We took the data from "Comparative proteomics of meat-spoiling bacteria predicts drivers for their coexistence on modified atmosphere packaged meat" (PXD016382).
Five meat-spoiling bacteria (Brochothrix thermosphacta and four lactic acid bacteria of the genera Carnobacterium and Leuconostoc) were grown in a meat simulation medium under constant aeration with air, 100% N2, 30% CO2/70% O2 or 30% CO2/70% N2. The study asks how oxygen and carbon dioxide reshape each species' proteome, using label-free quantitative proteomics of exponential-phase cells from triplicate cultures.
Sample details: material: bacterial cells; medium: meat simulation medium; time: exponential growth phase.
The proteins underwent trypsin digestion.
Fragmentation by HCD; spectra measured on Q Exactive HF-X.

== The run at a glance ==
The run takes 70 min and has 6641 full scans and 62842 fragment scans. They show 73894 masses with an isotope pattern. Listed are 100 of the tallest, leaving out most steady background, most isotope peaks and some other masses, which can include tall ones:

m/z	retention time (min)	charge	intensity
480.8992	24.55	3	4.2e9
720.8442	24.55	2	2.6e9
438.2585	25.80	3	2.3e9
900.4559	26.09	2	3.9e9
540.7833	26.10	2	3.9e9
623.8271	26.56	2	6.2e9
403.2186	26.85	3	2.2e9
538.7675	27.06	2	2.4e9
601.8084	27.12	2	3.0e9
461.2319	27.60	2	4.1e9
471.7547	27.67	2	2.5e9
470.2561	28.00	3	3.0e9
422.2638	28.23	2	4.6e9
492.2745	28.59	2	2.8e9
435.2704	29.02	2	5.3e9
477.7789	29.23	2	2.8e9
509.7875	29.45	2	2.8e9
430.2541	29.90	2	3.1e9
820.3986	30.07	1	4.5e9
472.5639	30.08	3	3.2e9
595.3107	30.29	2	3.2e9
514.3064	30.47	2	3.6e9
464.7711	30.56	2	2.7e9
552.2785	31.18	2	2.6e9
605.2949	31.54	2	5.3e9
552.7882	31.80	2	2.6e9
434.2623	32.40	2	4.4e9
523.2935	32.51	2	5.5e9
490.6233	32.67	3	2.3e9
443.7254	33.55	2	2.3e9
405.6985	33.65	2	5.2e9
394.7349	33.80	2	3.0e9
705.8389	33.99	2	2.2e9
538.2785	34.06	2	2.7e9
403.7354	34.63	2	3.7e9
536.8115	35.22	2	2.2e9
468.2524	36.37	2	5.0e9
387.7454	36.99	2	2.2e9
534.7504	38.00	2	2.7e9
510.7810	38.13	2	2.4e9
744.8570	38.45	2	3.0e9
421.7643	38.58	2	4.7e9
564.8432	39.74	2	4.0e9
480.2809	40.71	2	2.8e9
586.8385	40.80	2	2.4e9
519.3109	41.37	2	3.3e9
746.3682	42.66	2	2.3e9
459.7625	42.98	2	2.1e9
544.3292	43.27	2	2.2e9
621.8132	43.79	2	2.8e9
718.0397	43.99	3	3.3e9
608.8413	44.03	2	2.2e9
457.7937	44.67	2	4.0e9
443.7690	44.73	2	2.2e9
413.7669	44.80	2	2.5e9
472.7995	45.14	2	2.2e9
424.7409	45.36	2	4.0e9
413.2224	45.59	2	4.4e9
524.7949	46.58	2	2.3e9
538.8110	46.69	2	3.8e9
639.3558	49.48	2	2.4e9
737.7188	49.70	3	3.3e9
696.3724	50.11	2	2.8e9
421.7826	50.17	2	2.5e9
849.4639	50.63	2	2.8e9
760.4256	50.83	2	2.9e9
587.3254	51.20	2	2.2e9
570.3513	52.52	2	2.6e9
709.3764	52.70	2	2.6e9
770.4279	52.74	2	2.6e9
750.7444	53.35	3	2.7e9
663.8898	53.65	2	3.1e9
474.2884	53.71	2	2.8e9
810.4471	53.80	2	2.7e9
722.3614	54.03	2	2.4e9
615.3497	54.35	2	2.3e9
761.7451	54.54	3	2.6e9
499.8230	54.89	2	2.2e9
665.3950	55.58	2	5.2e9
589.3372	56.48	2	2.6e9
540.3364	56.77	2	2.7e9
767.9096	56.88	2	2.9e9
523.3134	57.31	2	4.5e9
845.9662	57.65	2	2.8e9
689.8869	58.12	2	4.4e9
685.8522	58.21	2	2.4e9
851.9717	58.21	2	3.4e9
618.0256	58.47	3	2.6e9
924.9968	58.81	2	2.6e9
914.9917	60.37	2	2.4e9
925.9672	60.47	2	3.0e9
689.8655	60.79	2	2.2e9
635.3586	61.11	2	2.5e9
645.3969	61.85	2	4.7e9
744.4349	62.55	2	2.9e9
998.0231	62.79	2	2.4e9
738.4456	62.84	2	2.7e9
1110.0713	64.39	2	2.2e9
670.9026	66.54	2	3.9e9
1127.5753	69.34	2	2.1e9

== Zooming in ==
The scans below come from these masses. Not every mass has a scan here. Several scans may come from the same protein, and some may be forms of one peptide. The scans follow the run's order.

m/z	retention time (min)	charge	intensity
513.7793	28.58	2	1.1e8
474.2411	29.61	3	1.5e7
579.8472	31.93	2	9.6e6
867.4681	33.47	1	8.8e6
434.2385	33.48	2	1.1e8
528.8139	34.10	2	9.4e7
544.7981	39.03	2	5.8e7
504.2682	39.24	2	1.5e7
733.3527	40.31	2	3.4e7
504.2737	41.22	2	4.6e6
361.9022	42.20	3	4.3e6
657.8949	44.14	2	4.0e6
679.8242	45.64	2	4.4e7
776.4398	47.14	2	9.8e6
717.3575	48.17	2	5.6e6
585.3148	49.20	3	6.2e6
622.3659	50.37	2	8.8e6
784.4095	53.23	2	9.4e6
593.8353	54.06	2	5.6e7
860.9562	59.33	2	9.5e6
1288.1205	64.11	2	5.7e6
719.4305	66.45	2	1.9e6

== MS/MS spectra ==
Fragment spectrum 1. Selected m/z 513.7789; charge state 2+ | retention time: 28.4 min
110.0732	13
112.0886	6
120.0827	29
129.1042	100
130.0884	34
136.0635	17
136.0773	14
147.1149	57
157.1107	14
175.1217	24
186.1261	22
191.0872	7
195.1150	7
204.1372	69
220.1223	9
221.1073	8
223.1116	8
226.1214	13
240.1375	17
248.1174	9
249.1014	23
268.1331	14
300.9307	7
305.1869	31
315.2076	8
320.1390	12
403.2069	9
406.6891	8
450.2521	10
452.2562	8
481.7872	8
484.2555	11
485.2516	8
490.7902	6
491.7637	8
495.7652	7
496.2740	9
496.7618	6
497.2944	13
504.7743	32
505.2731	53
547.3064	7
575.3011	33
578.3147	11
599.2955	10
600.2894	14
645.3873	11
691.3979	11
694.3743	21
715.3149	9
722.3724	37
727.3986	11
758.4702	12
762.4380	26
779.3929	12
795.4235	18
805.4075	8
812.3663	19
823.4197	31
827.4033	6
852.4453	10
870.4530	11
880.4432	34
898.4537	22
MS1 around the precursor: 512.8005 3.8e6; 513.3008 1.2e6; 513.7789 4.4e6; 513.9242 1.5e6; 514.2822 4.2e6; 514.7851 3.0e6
Best candidate: RPTGYFTGK [near certain]
Interpreted peaks: y1 +K = 147.1149, y2 +G = 204.1372, y3 +T = 305.1869, y4 +F = 452.2562, y8 = 870.4530, b5 = 575.3011, b6 +F = 722.3724, b7 +T = 823.4197, b8 +G = 880.4432, y1-H2O = 129.1042, y1-NH3 = 130.0884, y2-H2O = 186.1261, b7-H2O = 805.4075, b7-H2O++ = 403.2069, a5 = 547.3064, a6 = 694.3743, a7 = 795.4235, a8 = 852.4453, parent-H2O++ = 504.7743, R-NH3 immonium = 112.0886, F immonium = 120.0827, Y immonium = 136.0773
Probable co-eluting peptide: ARQENKPDYFDR, 3+, precursor 513.59. Ions: y1 = 175.1217, b4 = 485.2516, b5 = 599.2955, y4 = 600.2894, y5 = 715.3149, b6 = 727.3986, y6 = 812.3663

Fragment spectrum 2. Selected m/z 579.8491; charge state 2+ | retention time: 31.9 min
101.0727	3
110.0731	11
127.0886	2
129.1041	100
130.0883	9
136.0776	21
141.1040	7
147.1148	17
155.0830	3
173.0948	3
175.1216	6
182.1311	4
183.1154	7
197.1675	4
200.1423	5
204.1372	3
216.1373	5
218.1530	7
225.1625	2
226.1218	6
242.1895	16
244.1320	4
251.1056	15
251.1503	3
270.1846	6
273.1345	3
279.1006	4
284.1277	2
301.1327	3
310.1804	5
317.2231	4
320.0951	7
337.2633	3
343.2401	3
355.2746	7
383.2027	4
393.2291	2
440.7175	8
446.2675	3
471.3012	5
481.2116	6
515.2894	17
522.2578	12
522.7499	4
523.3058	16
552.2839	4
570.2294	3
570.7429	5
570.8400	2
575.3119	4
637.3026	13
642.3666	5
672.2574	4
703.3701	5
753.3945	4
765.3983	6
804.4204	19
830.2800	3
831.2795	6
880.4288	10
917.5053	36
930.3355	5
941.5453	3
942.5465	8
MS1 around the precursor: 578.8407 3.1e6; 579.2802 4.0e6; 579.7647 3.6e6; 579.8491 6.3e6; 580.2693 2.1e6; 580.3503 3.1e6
Best candidate: LKLTQEEVAK [near certain]
Interpreted peaks: y1 +K = 147.1148, y2 +A = 218.1530, y3 +V = 317.2231, y4 +E = 446.2675, y5 +E = 575.3119, y6 +Q = 703.3701, y7 +T = 804.4204, y8 +L = 917.5053, y9++ +K = 523.3058, b2 +LK = 242.1895, b3 +L = 355.2746, b8 = 941.5453, y1-H2O = 129.1041, y1-NH3 = 130.0883, y2-H2O = 200.1423, b2-NH3 = 225.1625, b3-H2O = 337.2633, parent-H2O++ = 570.8400, int KLT = 343.2401, int KLTQ = 471.3012, Q immonium = 101.0727

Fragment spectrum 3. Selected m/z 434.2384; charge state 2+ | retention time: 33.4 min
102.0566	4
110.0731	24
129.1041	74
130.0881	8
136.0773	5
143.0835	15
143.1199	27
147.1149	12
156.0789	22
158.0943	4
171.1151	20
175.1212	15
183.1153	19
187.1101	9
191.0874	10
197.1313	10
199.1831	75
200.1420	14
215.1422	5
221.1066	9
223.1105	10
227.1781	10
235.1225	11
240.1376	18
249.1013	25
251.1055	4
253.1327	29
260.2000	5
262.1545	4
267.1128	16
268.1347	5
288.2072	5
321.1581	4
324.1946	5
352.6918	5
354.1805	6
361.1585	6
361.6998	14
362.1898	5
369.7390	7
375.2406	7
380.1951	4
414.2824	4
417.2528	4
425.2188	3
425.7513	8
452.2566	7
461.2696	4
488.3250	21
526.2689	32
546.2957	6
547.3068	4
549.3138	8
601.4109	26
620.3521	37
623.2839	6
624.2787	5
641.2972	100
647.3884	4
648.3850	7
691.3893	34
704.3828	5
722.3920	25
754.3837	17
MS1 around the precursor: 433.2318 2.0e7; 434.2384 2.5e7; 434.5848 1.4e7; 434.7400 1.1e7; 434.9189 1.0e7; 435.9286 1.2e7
Best candidate: LIDTSYR [near certain]
Interpreted peaks: y1 +R = 175.1212, y3 +SY = 425.2188, y4 +T = 526.2689, y5 +D = 641.2972, y6 +I = 754.3837, b2 +LI = 227.1781, y1-NH3 = 158.0943, y2-NH3 = 321.1581, y5-H2O = 623.2839, b3-H2O = 324.1946, a2 = 199.1831, Y immonium = 136.0773
Probable co-eluting peptide: EHILLSR, 2+, precursor 434.26. Ions: y2 = 262.1545, b2 = 267.1128, y3 = 375.2406, b3 = 380.1951, y4 = 488.3250, y5 = 601.4109

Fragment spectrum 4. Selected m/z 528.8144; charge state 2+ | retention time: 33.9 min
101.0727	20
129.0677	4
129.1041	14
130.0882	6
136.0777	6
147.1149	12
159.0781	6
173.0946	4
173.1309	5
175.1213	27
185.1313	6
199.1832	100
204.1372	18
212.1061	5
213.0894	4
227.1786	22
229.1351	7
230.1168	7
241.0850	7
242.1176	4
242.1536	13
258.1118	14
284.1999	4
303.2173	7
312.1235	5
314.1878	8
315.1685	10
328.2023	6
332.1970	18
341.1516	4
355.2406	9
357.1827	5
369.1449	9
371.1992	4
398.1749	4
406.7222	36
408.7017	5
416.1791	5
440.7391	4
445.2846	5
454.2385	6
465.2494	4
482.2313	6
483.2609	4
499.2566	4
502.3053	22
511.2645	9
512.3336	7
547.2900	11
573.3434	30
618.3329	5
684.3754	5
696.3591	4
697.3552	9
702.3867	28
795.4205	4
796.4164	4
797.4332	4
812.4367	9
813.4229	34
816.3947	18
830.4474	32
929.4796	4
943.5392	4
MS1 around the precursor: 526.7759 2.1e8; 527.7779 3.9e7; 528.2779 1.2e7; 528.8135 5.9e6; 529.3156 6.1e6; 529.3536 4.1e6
Best candidate: LIQEAGLQGK [near certain]
Interpreted peaks: y1 +K = 147.1149, y2 +G = 204.1372, y3 +Q = 332.1970, y4 +L = 445.2846, y5 +G = 502.3053, y6 +A = 573.3434, y7 +E = 702.3867, y8 +Q = 830.4474, y9 +I = 943.5392, b2 +LI = 227.1786, b3 +Q = 355.2406, y1-H2O = 129.1041, y1-NH3 = 130.0882, y3-H2O = 314.1878, y3-NH3 = 315.1685, y7-H2O = 684.3754, y8-H2O = 812.4367, y8-NH3 = 813.4229, y8-H2O++ = 406.7222, a2 = 199.1832, int AG = 129.0677, int QE-CO = 230.1168, int IQ = 242.1536, int QE = 258.1118, int IQE = 371.1992, Q immonium = 101.0727

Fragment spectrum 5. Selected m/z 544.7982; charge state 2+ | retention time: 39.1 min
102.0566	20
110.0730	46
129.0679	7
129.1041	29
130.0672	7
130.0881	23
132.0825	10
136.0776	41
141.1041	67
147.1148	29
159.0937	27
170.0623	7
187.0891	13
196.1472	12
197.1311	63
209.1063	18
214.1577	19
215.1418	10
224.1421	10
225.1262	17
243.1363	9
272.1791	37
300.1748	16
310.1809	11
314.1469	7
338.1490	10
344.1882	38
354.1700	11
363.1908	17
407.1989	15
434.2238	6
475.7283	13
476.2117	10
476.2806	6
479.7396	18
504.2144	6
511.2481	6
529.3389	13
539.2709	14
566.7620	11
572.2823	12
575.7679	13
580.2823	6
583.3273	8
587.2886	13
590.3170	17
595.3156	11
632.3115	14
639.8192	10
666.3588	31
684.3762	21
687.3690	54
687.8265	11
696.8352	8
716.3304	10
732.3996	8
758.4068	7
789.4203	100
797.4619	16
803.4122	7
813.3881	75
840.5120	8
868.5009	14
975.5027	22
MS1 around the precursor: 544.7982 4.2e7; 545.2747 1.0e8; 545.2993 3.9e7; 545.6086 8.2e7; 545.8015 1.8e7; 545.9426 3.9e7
Best candidate: IWGGAQISEK [near certain]
Interpreted peaks: y1 +K = 147.1148, y3 +SE = 363.1908, y4 +I = 476.2806, y7 +GAQ = 732.3996, y8 +G = 789.4203, y9 +W = 975.5027, b2 +IW = 300.1748, y1-H2O = 129.1041, y1-NH3 = 130.0881, y9-NH3++ = 479.7396, a2 = 272.1791, E immonium = 102.0566, W immonium = 159.0937

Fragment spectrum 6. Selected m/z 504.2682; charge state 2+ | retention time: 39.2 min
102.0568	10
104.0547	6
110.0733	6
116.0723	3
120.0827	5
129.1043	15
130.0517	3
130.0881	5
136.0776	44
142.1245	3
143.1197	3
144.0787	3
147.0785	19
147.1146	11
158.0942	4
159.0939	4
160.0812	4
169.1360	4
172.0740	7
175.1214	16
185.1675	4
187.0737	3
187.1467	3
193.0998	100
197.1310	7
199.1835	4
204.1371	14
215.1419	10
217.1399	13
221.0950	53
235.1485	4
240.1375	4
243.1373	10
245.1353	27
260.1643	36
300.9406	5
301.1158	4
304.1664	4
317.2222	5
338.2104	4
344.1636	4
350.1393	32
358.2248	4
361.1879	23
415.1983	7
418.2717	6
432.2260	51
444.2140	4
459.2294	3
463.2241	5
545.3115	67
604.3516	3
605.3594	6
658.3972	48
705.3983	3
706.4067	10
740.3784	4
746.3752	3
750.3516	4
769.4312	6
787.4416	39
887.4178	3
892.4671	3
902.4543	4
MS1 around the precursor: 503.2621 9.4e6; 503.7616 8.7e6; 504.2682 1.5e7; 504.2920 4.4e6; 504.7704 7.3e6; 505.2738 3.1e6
Best candidate: GYEIIAGER [near certain]
Interpreted peaks: y1 +R = 175.1214, y2 +E = 304.1664, y3 +G = 361.1879, y4 +A = 432.2260, y5 +I = 545.3115, y6 +I = 658.3972, y7 +E = 787.4416, b2 +GY = 221.0950, b3 +E = 350.1393, b4 +I = 463.2241, y1-NH3 = 158.0942, y3-NH3 = 344.1636, y4-NH3 = 415.1983, y7-H2O = 769.4312, a2 = 193.0998, int GE = 187.0737, int EI-CO = 215.1419, int EI = 243.1373, E immonium = 102.0568, Y immonium = 136.0776
Probable co-eluting peptide: NGETWTIGK, 2+, precursor 503.26. Ions: y1 = 147.1146, b2 = 172.0740, y2 = 204.1371, b3 = 301.1158, y3 = 317.2222, y4 = 418.2717, y5 = 604.3516, y6 = 705.3983

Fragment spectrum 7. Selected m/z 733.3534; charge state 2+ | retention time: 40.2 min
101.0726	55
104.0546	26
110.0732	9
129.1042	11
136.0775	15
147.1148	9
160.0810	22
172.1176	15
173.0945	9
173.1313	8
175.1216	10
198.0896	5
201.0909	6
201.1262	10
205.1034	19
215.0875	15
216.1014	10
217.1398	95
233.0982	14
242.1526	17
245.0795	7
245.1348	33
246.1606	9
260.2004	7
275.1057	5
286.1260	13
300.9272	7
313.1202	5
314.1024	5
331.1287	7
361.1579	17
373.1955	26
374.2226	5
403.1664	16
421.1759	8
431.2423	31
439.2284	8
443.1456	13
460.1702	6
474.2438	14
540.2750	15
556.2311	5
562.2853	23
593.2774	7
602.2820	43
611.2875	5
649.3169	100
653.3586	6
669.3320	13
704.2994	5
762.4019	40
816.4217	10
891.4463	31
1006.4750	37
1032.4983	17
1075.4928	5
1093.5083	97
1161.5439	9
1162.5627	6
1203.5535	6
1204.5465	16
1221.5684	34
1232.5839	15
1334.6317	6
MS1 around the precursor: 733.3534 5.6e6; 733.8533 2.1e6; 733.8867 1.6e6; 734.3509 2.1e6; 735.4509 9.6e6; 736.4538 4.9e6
Best candidate: MLQSDEISMGQAR [near certain]
Interpreted peaks: y1 +R = 175.1216, y2 +A = 246.1606, y3 +Q = 374.2226, y4 +G = 431.2423, y5 +M = 562.2853, y6 +S = 649.3169, y7 +I = 762.4019, y8 +E = 891.4463, y9 +D = 1006.4750, y10 +S = 1093.5083, y11 +Q = 1221.5684, y11++ = 611.2875, b2 +ML = 245.1348, b3 +Q = 373.1955, b6 +SDE = 704.2994, y10-H2O = 1075.4928, y11-H2O = 1203.5535, y11-NH3 = 1204.5465, y11-H2O++ = 602.2820, a2 = 217.1398, int IS-CO = 173.1313, int QS-H2O = 198.0896, int IS = 201.1262, int QS = 216.1014, int LQ = 242.1526, int DE = 245.0795, int QSD-H2O = 313.1202, int QSD = 331.1287, int QSDE = 460.1702, Q immonium = 101.0726, M immonium = 104.0546
Probable co-eluting peptide: MTAESEYITYEK, 2+, precursor 732.84. Ions: y1 = 147.1148, b2 = 233.0982, y4 = 540.2750, y5 = 653.3586, y6 = 816.4217, y8 = 1032.4983, y9 = 1161.5439, y10 = 1232.5839

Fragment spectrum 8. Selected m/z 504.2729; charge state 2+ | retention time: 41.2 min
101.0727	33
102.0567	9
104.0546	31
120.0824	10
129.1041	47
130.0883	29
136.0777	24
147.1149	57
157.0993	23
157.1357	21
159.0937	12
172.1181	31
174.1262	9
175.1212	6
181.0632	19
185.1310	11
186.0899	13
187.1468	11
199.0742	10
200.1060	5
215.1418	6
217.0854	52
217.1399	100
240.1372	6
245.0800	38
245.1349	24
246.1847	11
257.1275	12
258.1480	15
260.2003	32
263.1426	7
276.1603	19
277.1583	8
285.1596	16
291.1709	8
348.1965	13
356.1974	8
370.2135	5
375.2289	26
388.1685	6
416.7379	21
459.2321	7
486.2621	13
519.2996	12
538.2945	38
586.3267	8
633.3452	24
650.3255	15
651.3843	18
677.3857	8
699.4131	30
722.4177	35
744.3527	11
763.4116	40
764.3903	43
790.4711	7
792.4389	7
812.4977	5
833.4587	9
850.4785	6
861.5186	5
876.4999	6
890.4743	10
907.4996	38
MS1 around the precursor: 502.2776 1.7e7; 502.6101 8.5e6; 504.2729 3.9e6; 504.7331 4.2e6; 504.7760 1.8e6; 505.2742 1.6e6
Best candidate: MILNEM[Oxidation]IK [near certain]
Interpreted peaks: y1 +K = 147.1149, y2 +I = 260.2003, y5 +NEM[Oxidation] = 650.3255, y6 +L = 763.4116, y7 +I = 876.4999, b2 +MI = 245.1349, y1-H2O = 129.1041, y1-NH3 = 130.0883, y5-CH4SO = 586.3267, y6-CH4SO = 699.4131, y7-CH4SO = 812.4977, a2 = 217.1399, E immonium = 102.0567, M immonium = 104.0546

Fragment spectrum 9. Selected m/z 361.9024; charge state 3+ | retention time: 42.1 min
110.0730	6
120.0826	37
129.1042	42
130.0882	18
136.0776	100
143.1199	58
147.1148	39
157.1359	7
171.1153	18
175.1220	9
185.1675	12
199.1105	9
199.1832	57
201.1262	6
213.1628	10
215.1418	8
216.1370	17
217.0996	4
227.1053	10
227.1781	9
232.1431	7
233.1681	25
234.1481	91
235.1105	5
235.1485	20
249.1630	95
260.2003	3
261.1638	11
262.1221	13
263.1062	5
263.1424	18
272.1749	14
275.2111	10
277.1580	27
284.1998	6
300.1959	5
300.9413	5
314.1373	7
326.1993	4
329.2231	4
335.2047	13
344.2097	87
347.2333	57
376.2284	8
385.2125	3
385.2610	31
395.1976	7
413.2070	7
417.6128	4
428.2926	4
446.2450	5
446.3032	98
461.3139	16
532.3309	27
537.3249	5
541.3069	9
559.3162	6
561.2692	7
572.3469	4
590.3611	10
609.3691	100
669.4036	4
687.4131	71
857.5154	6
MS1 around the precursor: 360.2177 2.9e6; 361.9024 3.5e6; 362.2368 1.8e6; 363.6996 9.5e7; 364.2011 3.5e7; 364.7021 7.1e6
Best candidate: LLGLPESVKK [near certain]
Interpreted peaks: y1 +K = 147.1148, y2 +K = 275.2111, y4 +SV = 461.3139, y5 +E = 590.3611, y6 +P = 687.4131, y6++ = 344.2097, y8 +GL = 857.5154, b2 +LL = 227.1781, b3 +G = 284.1998, y1-H2O = 129.1042, y1-NH3 = 130.0882, y5-H2O = 572.3469, y6-H2O = 669.4036, y6-H2O++ = 335.2047, a2 = 199.1832, int PES = 314.1373, int PESV = 413.2070, int PESVK = 541.3069

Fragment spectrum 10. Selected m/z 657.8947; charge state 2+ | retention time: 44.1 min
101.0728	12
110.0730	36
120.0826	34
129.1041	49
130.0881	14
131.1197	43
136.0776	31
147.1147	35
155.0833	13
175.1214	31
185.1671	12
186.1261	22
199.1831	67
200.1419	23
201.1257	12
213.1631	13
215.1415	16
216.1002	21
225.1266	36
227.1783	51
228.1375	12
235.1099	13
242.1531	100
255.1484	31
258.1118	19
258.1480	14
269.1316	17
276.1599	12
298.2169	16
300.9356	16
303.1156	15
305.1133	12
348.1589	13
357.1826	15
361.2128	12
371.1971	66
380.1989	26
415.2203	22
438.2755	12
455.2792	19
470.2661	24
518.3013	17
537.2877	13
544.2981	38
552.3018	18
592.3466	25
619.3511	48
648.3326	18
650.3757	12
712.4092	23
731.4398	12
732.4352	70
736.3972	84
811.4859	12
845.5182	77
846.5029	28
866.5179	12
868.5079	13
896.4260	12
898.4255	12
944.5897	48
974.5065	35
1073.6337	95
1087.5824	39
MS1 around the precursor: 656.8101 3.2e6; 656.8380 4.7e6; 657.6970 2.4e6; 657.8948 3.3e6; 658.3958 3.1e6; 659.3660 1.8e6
Best candidate: IQEVILTNTGVK [near certain]
Interpreted peaks: y1 +K = 147.1147, y5 = 518.3013, y6 +T = 619.3511, y7 +L = 732.4352, y8 +I = 845.5182, y9 +V = 944.5897, y10 +E = 1073.6337, b2 +IQ = 242.1531, b3 +E = 371.1971, b4 +V = 470.2661, y1-H2O = 129.1041, y1-NH3 = 130.0881, y11-H2O++ = 592.3466, b2-NH3 = 225.1266, int TGV = 258.1480, int QEV = 357.1826, Q immonium = 101.0728

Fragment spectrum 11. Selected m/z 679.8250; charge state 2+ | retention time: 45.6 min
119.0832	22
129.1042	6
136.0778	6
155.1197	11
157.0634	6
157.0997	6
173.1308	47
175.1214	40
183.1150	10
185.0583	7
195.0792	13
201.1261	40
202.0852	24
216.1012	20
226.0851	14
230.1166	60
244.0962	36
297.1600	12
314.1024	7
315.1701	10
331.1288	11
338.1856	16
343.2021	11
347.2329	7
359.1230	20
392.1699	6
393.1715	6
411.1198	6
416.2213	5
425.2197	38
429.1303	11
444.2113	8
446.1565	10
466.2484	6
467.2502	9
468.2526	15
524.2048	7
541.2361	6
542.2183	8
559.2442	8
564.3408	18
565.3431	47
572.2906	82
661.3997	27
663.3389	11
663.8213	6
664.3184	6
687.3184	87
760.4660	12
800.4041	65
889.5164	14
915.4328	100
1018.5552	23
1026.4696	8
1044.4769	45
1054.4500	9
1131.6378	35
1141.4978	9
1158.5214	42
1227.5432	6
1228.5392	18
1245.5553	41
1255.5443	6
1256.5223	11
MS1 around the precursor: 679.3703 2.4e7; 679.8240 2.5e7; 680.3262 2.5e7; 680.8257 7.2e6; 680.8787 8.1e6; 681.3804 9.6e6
Best candidate: LSNEDLDFSYR [near certain]
Interpreted peaks: y1 +R = 175.1214, y2 +Y = 338.1856, y3 +S = 425.2197, y4 +F = 572.2906, y5 +D = 687.3184, y6 +L = 800.4041, y7 +D = 915.4328, y8 +E = 1044.4769, y9 +N = 1158.5214, y10 +S = 1245.5553, b2 +LS = 201.1261, b3 +N = 315.1701, b4 +E = 444.2113, b5 +D = 559.2442, y8-H2O = 1026.4696, y9-NH3 = 1141.4978, y10-H2O = 1227.5432, b2-H2O = 183.1150, b3-H2O = 297.1600, b5-H2O = 541.2361, b5-NH3 = 542.2183, a2 = 173.1308, a4 = 416.2213, int SN = 202.0852, int NE-CO = 216.1012, int NE-H2O = 226.0851, int NE = 244.0962, int SNE = 331.1288, int NED = 359.1230, int SNED = 446.1565, Y immonium = 136.0778

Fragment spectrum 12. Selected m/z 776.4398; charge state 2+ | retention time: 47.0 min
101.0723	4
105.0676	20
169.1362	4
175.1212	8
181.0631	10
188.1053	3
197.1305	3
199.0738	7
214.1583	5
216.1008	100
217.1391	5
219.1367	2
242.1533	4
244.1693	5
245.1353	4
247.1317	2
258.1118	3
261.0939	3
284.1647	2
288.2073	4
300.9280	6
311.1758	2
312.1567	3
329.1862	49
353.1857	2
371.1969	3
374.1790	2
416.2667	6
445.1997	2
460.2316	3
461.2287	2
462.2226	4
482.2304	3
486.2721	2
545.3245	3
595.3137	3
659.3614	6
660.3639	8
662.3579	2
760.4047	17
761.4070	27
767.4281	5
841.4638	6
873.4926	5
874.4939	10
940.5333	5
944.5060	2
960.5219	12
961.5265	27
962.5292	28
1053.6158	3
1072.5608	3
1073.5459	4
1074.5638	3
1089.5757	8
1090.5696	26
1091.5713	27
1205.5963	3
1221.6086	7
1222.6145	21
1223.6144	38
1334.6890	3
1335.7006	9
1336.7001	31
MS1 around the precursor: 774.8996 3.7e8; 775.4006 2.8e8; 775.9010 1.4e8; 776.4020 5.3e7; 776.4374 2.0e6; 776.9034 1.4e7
Best candidate: QLEQLVNQLNQPK [very likely]
Interpreted peaks: y2 +PK = 244.1693, y4 +NQ = 486.2721, y7 +NQL = 841.4638, y8 +V = 940.5333, y9 +L = 1053.6158, b2 +QL = 242.1533, b3 +E = 371.1969, b3-H2O = 353.1857, b4-NH3 = 482.2304, b5-NH3 = 595.3137, a1 = 101.0723, a2 = 214.1583, parent-H2O++ = 767.4281
Probable co-eluting peptide: SQLMESITNEQLR, 2+, precursor 774.90. Ions: y1 = 175.1212, b2 = 216.1008, y2 = 288.2073, b3 = 329.1862, y3 = 416.2667, b4 = 460.2316, y6 = 760.4047, y7 = 873.4926, y8 = 960.5219

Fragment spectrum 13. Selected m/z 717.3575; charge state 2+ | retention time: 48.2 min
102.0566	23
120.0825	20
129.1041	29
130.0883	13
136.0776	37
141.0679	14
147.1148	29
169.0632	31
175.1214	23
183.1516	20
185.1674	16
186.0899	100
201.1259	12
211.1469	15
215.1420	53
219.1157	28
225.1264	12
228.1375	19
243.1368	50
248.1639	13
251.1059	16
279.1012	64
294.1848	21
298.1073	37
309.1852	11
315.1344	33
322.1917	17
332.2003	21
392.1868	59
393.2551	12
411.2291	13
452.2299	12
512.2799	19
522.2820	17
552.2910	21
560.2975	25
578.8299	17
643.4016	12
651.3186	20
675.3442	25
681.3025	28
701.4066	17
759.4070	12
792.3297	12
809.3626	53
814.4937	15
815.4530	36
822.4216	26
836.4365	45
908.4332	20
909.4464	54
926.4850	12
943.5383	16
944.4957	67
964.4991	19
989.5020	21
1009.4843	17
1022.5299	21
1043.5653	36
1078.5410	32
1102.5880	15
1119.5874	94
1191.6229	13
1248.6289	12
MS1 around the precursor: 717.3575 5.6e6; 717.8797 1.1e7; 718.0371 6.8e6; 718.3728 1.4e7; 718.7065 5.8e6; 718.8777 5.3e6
Best candidate: ANEPLSFYTYTK [very likely]
Interpreted peaks: y1 +K = 147.1148, y2 +T = 248.1639, y3 +Y = 411.2291, y4 +T = 512.2799, y5 +Y = 675.3442, y6 +F = 822.4216, y7 +S = 909.4464, y8 +L = 1022.5299, y9 +P = 1119.5874, y9++ = 560.2975, y10 +E = 1248.6289, b2 +AN = 186.0899, b3 +E = 315.1344, y1-H2O = 129.1041, y1-NH3 = 130.0883, b2-NH3 = 169.0632, b3-NH3 = 298.1073, E immonium = 102.0566, F immonium = 120.0825, Y immonium = 136.0776
Probable co-eluting peptide: KPYVVNIEEATVQNDNYR, 3+, precursor 718.04. Ions: y1 = 175.1214, y3 = 452.2299, y5 = 681.3025, b6 = 701.4066, y6 = 809.3626, b7 = 814.4937, y7 = 908.4332, b8 = 943.5383, y8 = 1009.4843

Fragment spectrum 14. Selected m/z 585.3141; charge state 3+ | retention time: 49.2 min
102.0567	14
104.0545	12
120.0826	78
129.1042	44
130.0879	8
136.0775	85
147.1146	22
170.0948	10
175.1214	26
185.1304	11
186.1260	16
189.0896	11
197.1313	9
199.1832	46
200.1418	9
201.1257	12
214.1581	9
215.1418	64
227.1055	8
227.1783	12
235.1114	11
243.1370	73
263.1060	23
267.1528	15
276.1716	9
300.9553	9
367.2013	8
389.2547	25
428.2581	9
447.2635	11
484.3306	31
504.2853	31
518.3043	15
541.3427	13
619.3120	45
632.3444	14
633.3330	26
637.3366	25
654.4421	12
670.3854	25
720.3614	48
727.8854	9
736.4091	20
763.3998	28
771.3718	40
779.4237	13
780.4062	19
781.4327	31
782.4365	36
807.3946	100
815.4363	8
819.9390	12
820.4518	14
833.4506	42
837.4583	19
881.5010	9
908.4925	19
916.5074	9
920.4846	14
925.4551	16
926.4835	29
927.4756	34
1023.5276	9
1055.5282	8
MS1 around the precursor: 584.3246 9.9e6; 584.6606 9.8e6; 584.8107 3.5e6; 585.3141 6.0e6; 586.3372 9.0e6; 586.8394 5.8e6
Best candidate: GKIEIEYLSTDDLTR selected as M+1 [near certain]
Interpreted peaks: y1 +R = 175.1214, y2 +T = 276.1716, y3 +L = 389.2547, y4 +D = 504.2853, y5 +D = 619.3120, y6 +T = 720.3614, y7 +S = 807.3946, y8 +L = 920.4846, b2 +GK = 186.1260, b4 +IE = 428.2581, b5 +I = 541.3427, b6 +E = 670.3854, b7 +Y = 833.4506, b7-H2O = 815.4363, E immonium = 102.0567, Y immonium = 136.0775

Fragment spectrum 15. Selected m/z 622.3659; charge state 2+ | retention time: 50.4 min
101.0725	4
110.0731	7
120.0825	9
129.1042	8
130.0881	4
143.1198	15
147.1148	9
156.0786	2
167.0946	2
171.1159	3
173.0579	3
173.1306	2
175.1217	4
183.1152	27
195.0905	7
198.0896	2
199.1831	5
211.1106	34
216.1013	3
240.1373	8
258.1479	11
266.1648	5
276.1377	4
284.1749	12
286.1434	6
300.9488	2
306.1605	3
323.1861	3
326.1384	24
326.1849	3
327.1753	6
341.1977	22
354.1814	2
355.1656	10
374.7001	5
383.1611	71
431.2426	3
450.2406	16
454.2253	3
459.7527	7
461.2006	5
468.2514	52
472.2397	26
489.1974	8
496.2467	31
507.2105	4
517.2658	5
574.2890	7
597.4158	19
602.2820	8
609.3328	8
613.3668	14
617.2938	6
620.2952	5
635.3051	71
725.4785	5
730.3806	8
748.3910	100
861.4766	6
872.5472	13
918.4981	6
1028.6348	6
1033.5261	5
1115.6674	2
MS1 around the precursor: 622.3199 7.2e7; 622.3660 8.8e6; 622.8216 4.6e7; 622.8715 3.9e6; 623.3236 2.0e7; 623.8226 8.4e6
Best candidate: QSGVFQPIIVR [very likely]
Interpreted peaks: y1 +R = 175.1217, y5 = 597.4158, y6 +Q = 725.4785, y7 +F = 872.5472, y9 +GV = 1028.6348, y10 +S = 1115.6674, b2 +QS = 216.1013, b2-H2O = 198.0896, b4-H2O = 354.1814, b4-NH3 = 355.1656, a1 = 101.0725, parent-H2O++ = 613.3668, F immonium = 120.0825

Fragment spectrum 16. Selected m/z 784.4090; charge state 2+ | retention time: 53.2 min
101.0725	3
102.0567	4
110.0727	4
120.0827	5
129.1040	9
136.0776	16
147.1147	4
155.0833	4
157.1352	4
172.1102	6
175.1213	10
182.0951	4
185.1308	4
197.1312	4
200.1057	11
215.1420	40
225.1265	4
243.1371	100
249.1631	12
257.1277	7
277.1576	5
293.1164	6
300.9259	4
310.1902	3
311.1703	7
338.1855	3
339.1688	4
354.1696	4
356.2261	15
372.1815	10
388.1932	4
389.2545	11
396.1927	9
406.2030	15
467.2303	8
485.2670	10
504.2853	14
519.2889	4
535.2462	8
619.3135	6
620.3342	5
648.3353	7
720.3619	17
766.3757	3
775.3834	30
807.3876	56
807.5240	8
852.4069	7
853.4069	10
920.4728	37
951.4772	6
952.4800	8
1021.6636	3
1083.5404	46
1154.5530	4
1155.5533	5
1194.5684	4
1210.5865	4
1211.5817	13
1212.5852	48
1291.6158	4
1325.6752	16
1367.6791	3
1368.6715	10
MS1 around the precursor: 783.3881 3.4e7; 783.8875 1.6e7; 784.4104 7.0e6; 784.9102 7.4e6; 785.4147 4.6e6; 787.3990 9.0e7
Best candidate: IEIEYLSTDDLTR [near certain]
Interpreted peaks: y1 +R = 175.1213, y3 +LT = 389.2545, y4 +D = 504.2853, y5 +D = 619.3135, y6 +T = 720.3619, y7 +S = 807.3876, y8 +L = 920.4728, y9 +Y = 1083.5404, y10 +E = 1212.5852, y11 +I = 1325.6752, b2 +IE = 243.1371, b3 +I = 356.2261, b4 +E = 485.2670, b5 +Y = 648.3353, y10-H2O = 1194.5684, b2-H2O = 225.1265, a2 = 215.1420, a5 = 620.3342, int YL-CO = 249.1631, int YL = 277.1576, int EY = 293.1164, int EIE-H2O = 354.1696, int EIE = 372.1815, int IEY-H2O = 388.1932, int IEY = 406.2030, int IEYL = 519.2889, int EIEY = 535.2462, E immonium = 102.0567, Y immonium = 136.0776

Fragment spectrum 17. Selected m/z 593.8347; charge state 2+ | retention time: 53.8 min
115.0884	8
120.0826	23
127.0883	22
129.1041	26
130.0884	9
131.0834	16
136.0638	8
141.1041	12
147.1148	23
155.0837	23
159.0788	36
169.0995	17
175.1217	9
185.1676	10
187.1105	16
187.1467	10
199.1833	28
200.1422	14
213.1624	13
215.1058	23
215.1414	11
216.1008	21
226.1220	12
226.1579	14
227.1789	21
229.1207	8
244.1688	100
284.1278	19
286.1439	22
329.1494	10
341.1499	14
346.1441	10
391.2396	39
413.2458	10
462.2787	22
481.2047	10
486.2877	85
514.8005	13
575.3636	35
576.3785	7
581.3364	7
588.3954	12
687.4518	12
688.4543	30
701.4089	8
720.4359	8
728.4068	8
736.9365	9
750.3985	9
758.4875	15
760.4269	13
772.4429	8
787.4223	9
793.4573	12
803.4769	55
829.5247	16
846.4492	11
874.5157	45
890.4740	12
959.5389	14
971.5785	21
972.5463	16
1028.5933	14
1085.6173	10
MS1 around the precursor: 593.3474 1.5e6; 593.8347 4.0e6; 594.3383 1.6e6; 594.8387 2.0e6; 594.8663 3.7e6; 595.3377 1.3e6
Best candidate: TGGPADILAFPK [near certain]
Interpreted peaks: y1 +K = 147.1148, y2 +P = 244.1688, y3 +F = 391.2396, y4 +A = 462.2787, y5 +L = 575.3636, y6 +I = 688.4543, y7 +D = 803.4769, y8 +A = 874.5157, y9 +P = 971.5785, y9++ = 486.2877, y10 +G = 1028.5933, y10++ = 514.8005, y11 +G = 1085.6173, b2 +TG = 159.0788, b3 +G = 216.1008, y1-H2O = 129.1041, y1-NH3 = 130.0884, y2-H2O = 226.1579, a2 = 131.0834, int GP-CO = 127.0883, int PA-CO = 141.1041, int GP = 155.0837, int PA = 169.0995, int IL-CO = 199.1833, int GPA = 226.1220, int IL = 227.1789, int DI = 229.1207, int PAD = 284.1278, int GPAD = 341.1499, int ADIL = 413.2458, int PADILA = 581.3364, F immonium = 120.0826

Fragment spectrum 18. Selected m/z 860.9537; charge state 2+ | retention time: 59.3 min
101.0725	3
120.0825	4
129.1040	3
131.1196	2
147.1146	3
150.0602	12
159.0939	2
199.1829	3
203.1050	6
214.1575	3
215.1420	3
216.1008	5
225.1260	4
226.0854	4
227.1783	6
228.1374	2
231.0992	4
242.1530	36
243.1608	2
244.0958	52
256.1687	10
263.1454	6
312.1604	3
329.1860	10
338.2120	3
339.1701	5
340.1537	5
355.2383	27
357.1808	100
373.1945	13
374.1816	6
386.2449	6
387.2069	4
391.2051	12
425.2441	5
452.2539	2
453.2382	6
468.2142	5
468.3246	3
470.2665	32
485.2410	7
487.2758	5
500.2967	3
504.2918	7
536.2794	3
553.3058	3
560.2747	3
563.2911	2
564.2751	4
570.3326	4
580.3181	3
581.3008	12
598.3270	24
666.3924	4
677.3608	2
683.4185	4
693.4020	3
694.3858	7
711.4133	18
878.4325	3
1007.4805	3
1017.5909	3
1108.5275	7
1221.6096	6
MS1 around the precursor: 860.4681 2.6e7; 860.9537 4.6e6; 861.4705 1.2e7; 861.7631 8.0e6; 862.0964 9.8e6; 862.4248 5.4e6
Best candidate: GVVMILTEMNQMQVK [very likely]
Interpreted peaks: y1 +K = 147.1146, y7 = 878.4325, y8 +E = 1007.4805, y9 +T = 1108.5275, y10 +L = 1221.6096, b3 +GVV = 256.1687, b4 +M = 387.2069, b5 +I = 500.2967, y4-H2O = 487.2758, a2 = 129.1040, Q immonium = 101.0725

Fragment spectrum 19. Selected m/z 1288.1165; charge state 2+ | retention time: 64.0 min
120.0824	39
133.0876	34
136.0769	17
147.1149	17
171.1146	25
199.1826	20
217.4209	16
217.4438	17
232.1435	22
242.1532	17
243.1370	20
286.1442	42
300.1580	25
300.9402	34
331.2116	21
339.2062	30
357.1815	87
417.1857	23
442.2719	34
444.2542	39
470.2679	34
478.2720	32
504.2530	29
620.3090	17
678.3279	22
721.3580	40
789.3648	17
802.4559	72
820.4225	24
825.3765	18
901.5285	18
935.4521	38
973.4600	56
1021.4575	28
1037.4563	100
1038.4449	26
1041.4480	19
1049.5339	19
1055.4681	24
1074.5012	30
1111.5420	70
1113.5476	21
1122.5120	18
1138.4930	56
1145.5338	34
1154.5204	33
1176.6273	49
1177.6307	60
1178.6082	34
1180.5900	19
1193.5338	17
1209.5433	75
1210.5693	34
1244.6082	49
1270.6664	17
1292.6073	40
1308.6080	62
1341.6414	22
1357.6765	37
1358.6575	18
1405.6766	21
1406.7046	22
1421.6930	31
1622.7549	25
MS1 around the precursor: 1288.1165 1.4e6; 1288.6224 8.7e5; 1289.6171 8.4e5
Best candidate: GIDALFGDYSELDEIDVTNEMVK selected as M+2 [near certain]
Interpreted peaks: y1 +K = 147.1149, y5 = 620.3090, y6 +T = 721.3580, y7 +V = 820.4225, y8 +D = 935.4521, y11 +DEI = 1292.6073, y12 +L = 1405.6766, b2 +GI = 171.1146, b3 +D = 286.1442, b4 +A = 357.1815, b5 +L = 470.2679, b8 +FGD = 789.3648, y21-NH3++ = 1193.5338, b10-H2O = 1021.4575, int IDA = 300.1580, F immonium = 120.0824, Y immonium = 136.0769

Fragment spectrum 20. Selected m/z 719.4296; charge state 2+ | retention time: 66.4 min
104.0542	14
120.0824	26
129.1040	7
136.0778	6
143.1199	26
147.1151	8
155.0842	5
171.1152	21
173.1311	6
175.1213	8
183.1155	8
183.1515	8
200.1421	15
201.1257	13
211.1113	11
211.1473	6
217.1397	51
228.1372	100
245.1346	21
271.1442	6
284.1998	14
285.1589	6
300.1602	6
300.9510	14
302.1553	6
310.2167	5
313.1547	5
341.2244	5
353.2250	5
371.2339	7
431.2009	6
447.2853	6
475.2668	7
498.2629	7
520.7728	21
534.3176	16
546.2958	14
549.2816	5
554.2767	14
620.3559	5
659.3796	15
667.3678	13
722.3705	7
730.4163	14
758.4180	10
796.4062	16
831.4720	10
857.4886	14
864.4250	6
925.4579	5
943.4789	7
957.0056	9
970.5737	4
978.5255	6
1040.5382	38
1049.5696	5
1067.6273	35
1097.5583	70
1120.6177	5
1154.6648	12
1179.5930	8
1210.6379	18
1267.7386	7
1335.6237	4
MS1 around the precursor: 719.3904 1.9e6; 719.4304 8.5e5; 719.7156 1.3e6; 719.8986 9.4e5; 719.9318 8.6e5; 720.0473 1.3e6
Best candidate: GILSPIVFLTSYK [near certain]
Interpreted peaks: y1 +K = 147.1151, y4 +TSY = 498.2629, y6 +FL = 758.4180, y7 +V = 857.4886, y8 +I = 970.5737, y9 +P = 1067.6273, y9++ = 534.3176, y10 +S = 1154.6648, y11 +L = 1267.7386, b2 +GI = 171.1152, b3 +L = 284.1998, b4 +S = 371.2339, y1-H2O = 129.1040, b4-H2O = 353.2250, a2 = 143.1199, int PIV = 310.2167, F immonium = 120.0824, Y immonium = 136.0778
Probable co-eluting peptide: MLADIAVHDAAAFTALAEQAK, 3+, precursor 719.71. Ions: b2 = 245.1346, b4 = 431.2009, y5 = 546.2958, y6 = 659.3796, y7 = 730.4163, y8 = 831.4720, y10 = 1049.5696, y11 = 1120.6177, b12 = 1179.5930

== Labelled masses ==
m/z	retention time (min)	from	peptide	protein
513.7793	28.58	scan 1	RPTGYFTGK	murB
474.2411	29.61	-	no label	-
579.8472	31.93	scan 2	LKLTQEEVAK	ParB/RepB/Spo0J family partition protein (A0AAW9K135)
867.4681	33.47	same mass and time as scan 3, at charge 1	LIDTSYR	murB
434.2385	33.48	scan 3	LIDTSYR	murB
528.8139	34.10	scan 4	LIQEAGLQGK	murB
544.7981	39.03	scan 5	IWGGAQISEK	a variant or close relative of murB
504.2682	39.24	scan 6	GYEIIAGER	ParB/RepB/Spo0J family partition protein (A0AAW9K135)
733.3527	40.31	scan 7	MLQSDEISMGQAR	ParB/RepB/Spo0J family partition protein (A0AAW9K135)
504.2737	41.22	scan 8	MILNEM[Oxidation]IK	murB
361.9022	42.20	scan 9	LLGLPESVKK	ParB/RepB/Spo0J family partition protein (A0AAW9K135)
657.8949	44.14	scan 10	IQEVILTNTGVK	murB
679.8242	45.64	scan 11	LSNEDLDFSYR	murB
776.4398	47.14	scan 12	QLEQLVNQLNQPK	ParB/RepB/Spo0J family partition protein (A0AAW9K135)
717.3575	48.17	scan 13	ANEPLSFYTYTK	murB
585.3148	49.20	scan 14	GKIEIEYLSTDDLTR selected as M+1	ParB/RepB/Spo0J family partition protein (A0AAW9K135)
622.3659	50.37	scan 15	QSGVFQPIIVR	ParB/RepB/Spo0J family partition protein (A0AAW9K135)
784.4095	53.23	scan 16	IEIEYLSTDDLTR	ParB/RepB/Spo0J family partition protein (A0AAW9K135)
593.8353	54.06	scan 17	TGGPADILAFPK	murB
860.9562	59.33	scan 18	GVVMILTEMNQMQVK	murB
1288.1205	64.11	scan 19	GIDALFGDYSELDEIDVTNEMVK selected as M+2	ParB/RepB/Spo0J family partition protein (A0AAW9K135)
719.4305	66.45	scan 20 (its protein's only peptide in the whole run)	GILSPIVFLTSYK	LytTR family DNA-binding domain-containing protein (A0AAW9JZ75) (rests on one peptide)

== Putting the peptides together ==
- Scans 1, 3, 4, 5, 8, 10, 11, 13, 17 and 18: 10 peptides of UDP-N-acetylenolpyruvoylglucosamine reductase (murB, A0AAW9K6B5) or of its close relatives.
- Scans 2, 6, 7, 9, 12, 14, 15, 16 and 19: 9 peptides of ParB/RepB/Spo0J family partition protein (RAK27_13050, A0AAW9K135). These scans cover residues 12-34, 66-76, 82-90, 145-154, 169-191, 218-230 and 270-284 of its 297 residues.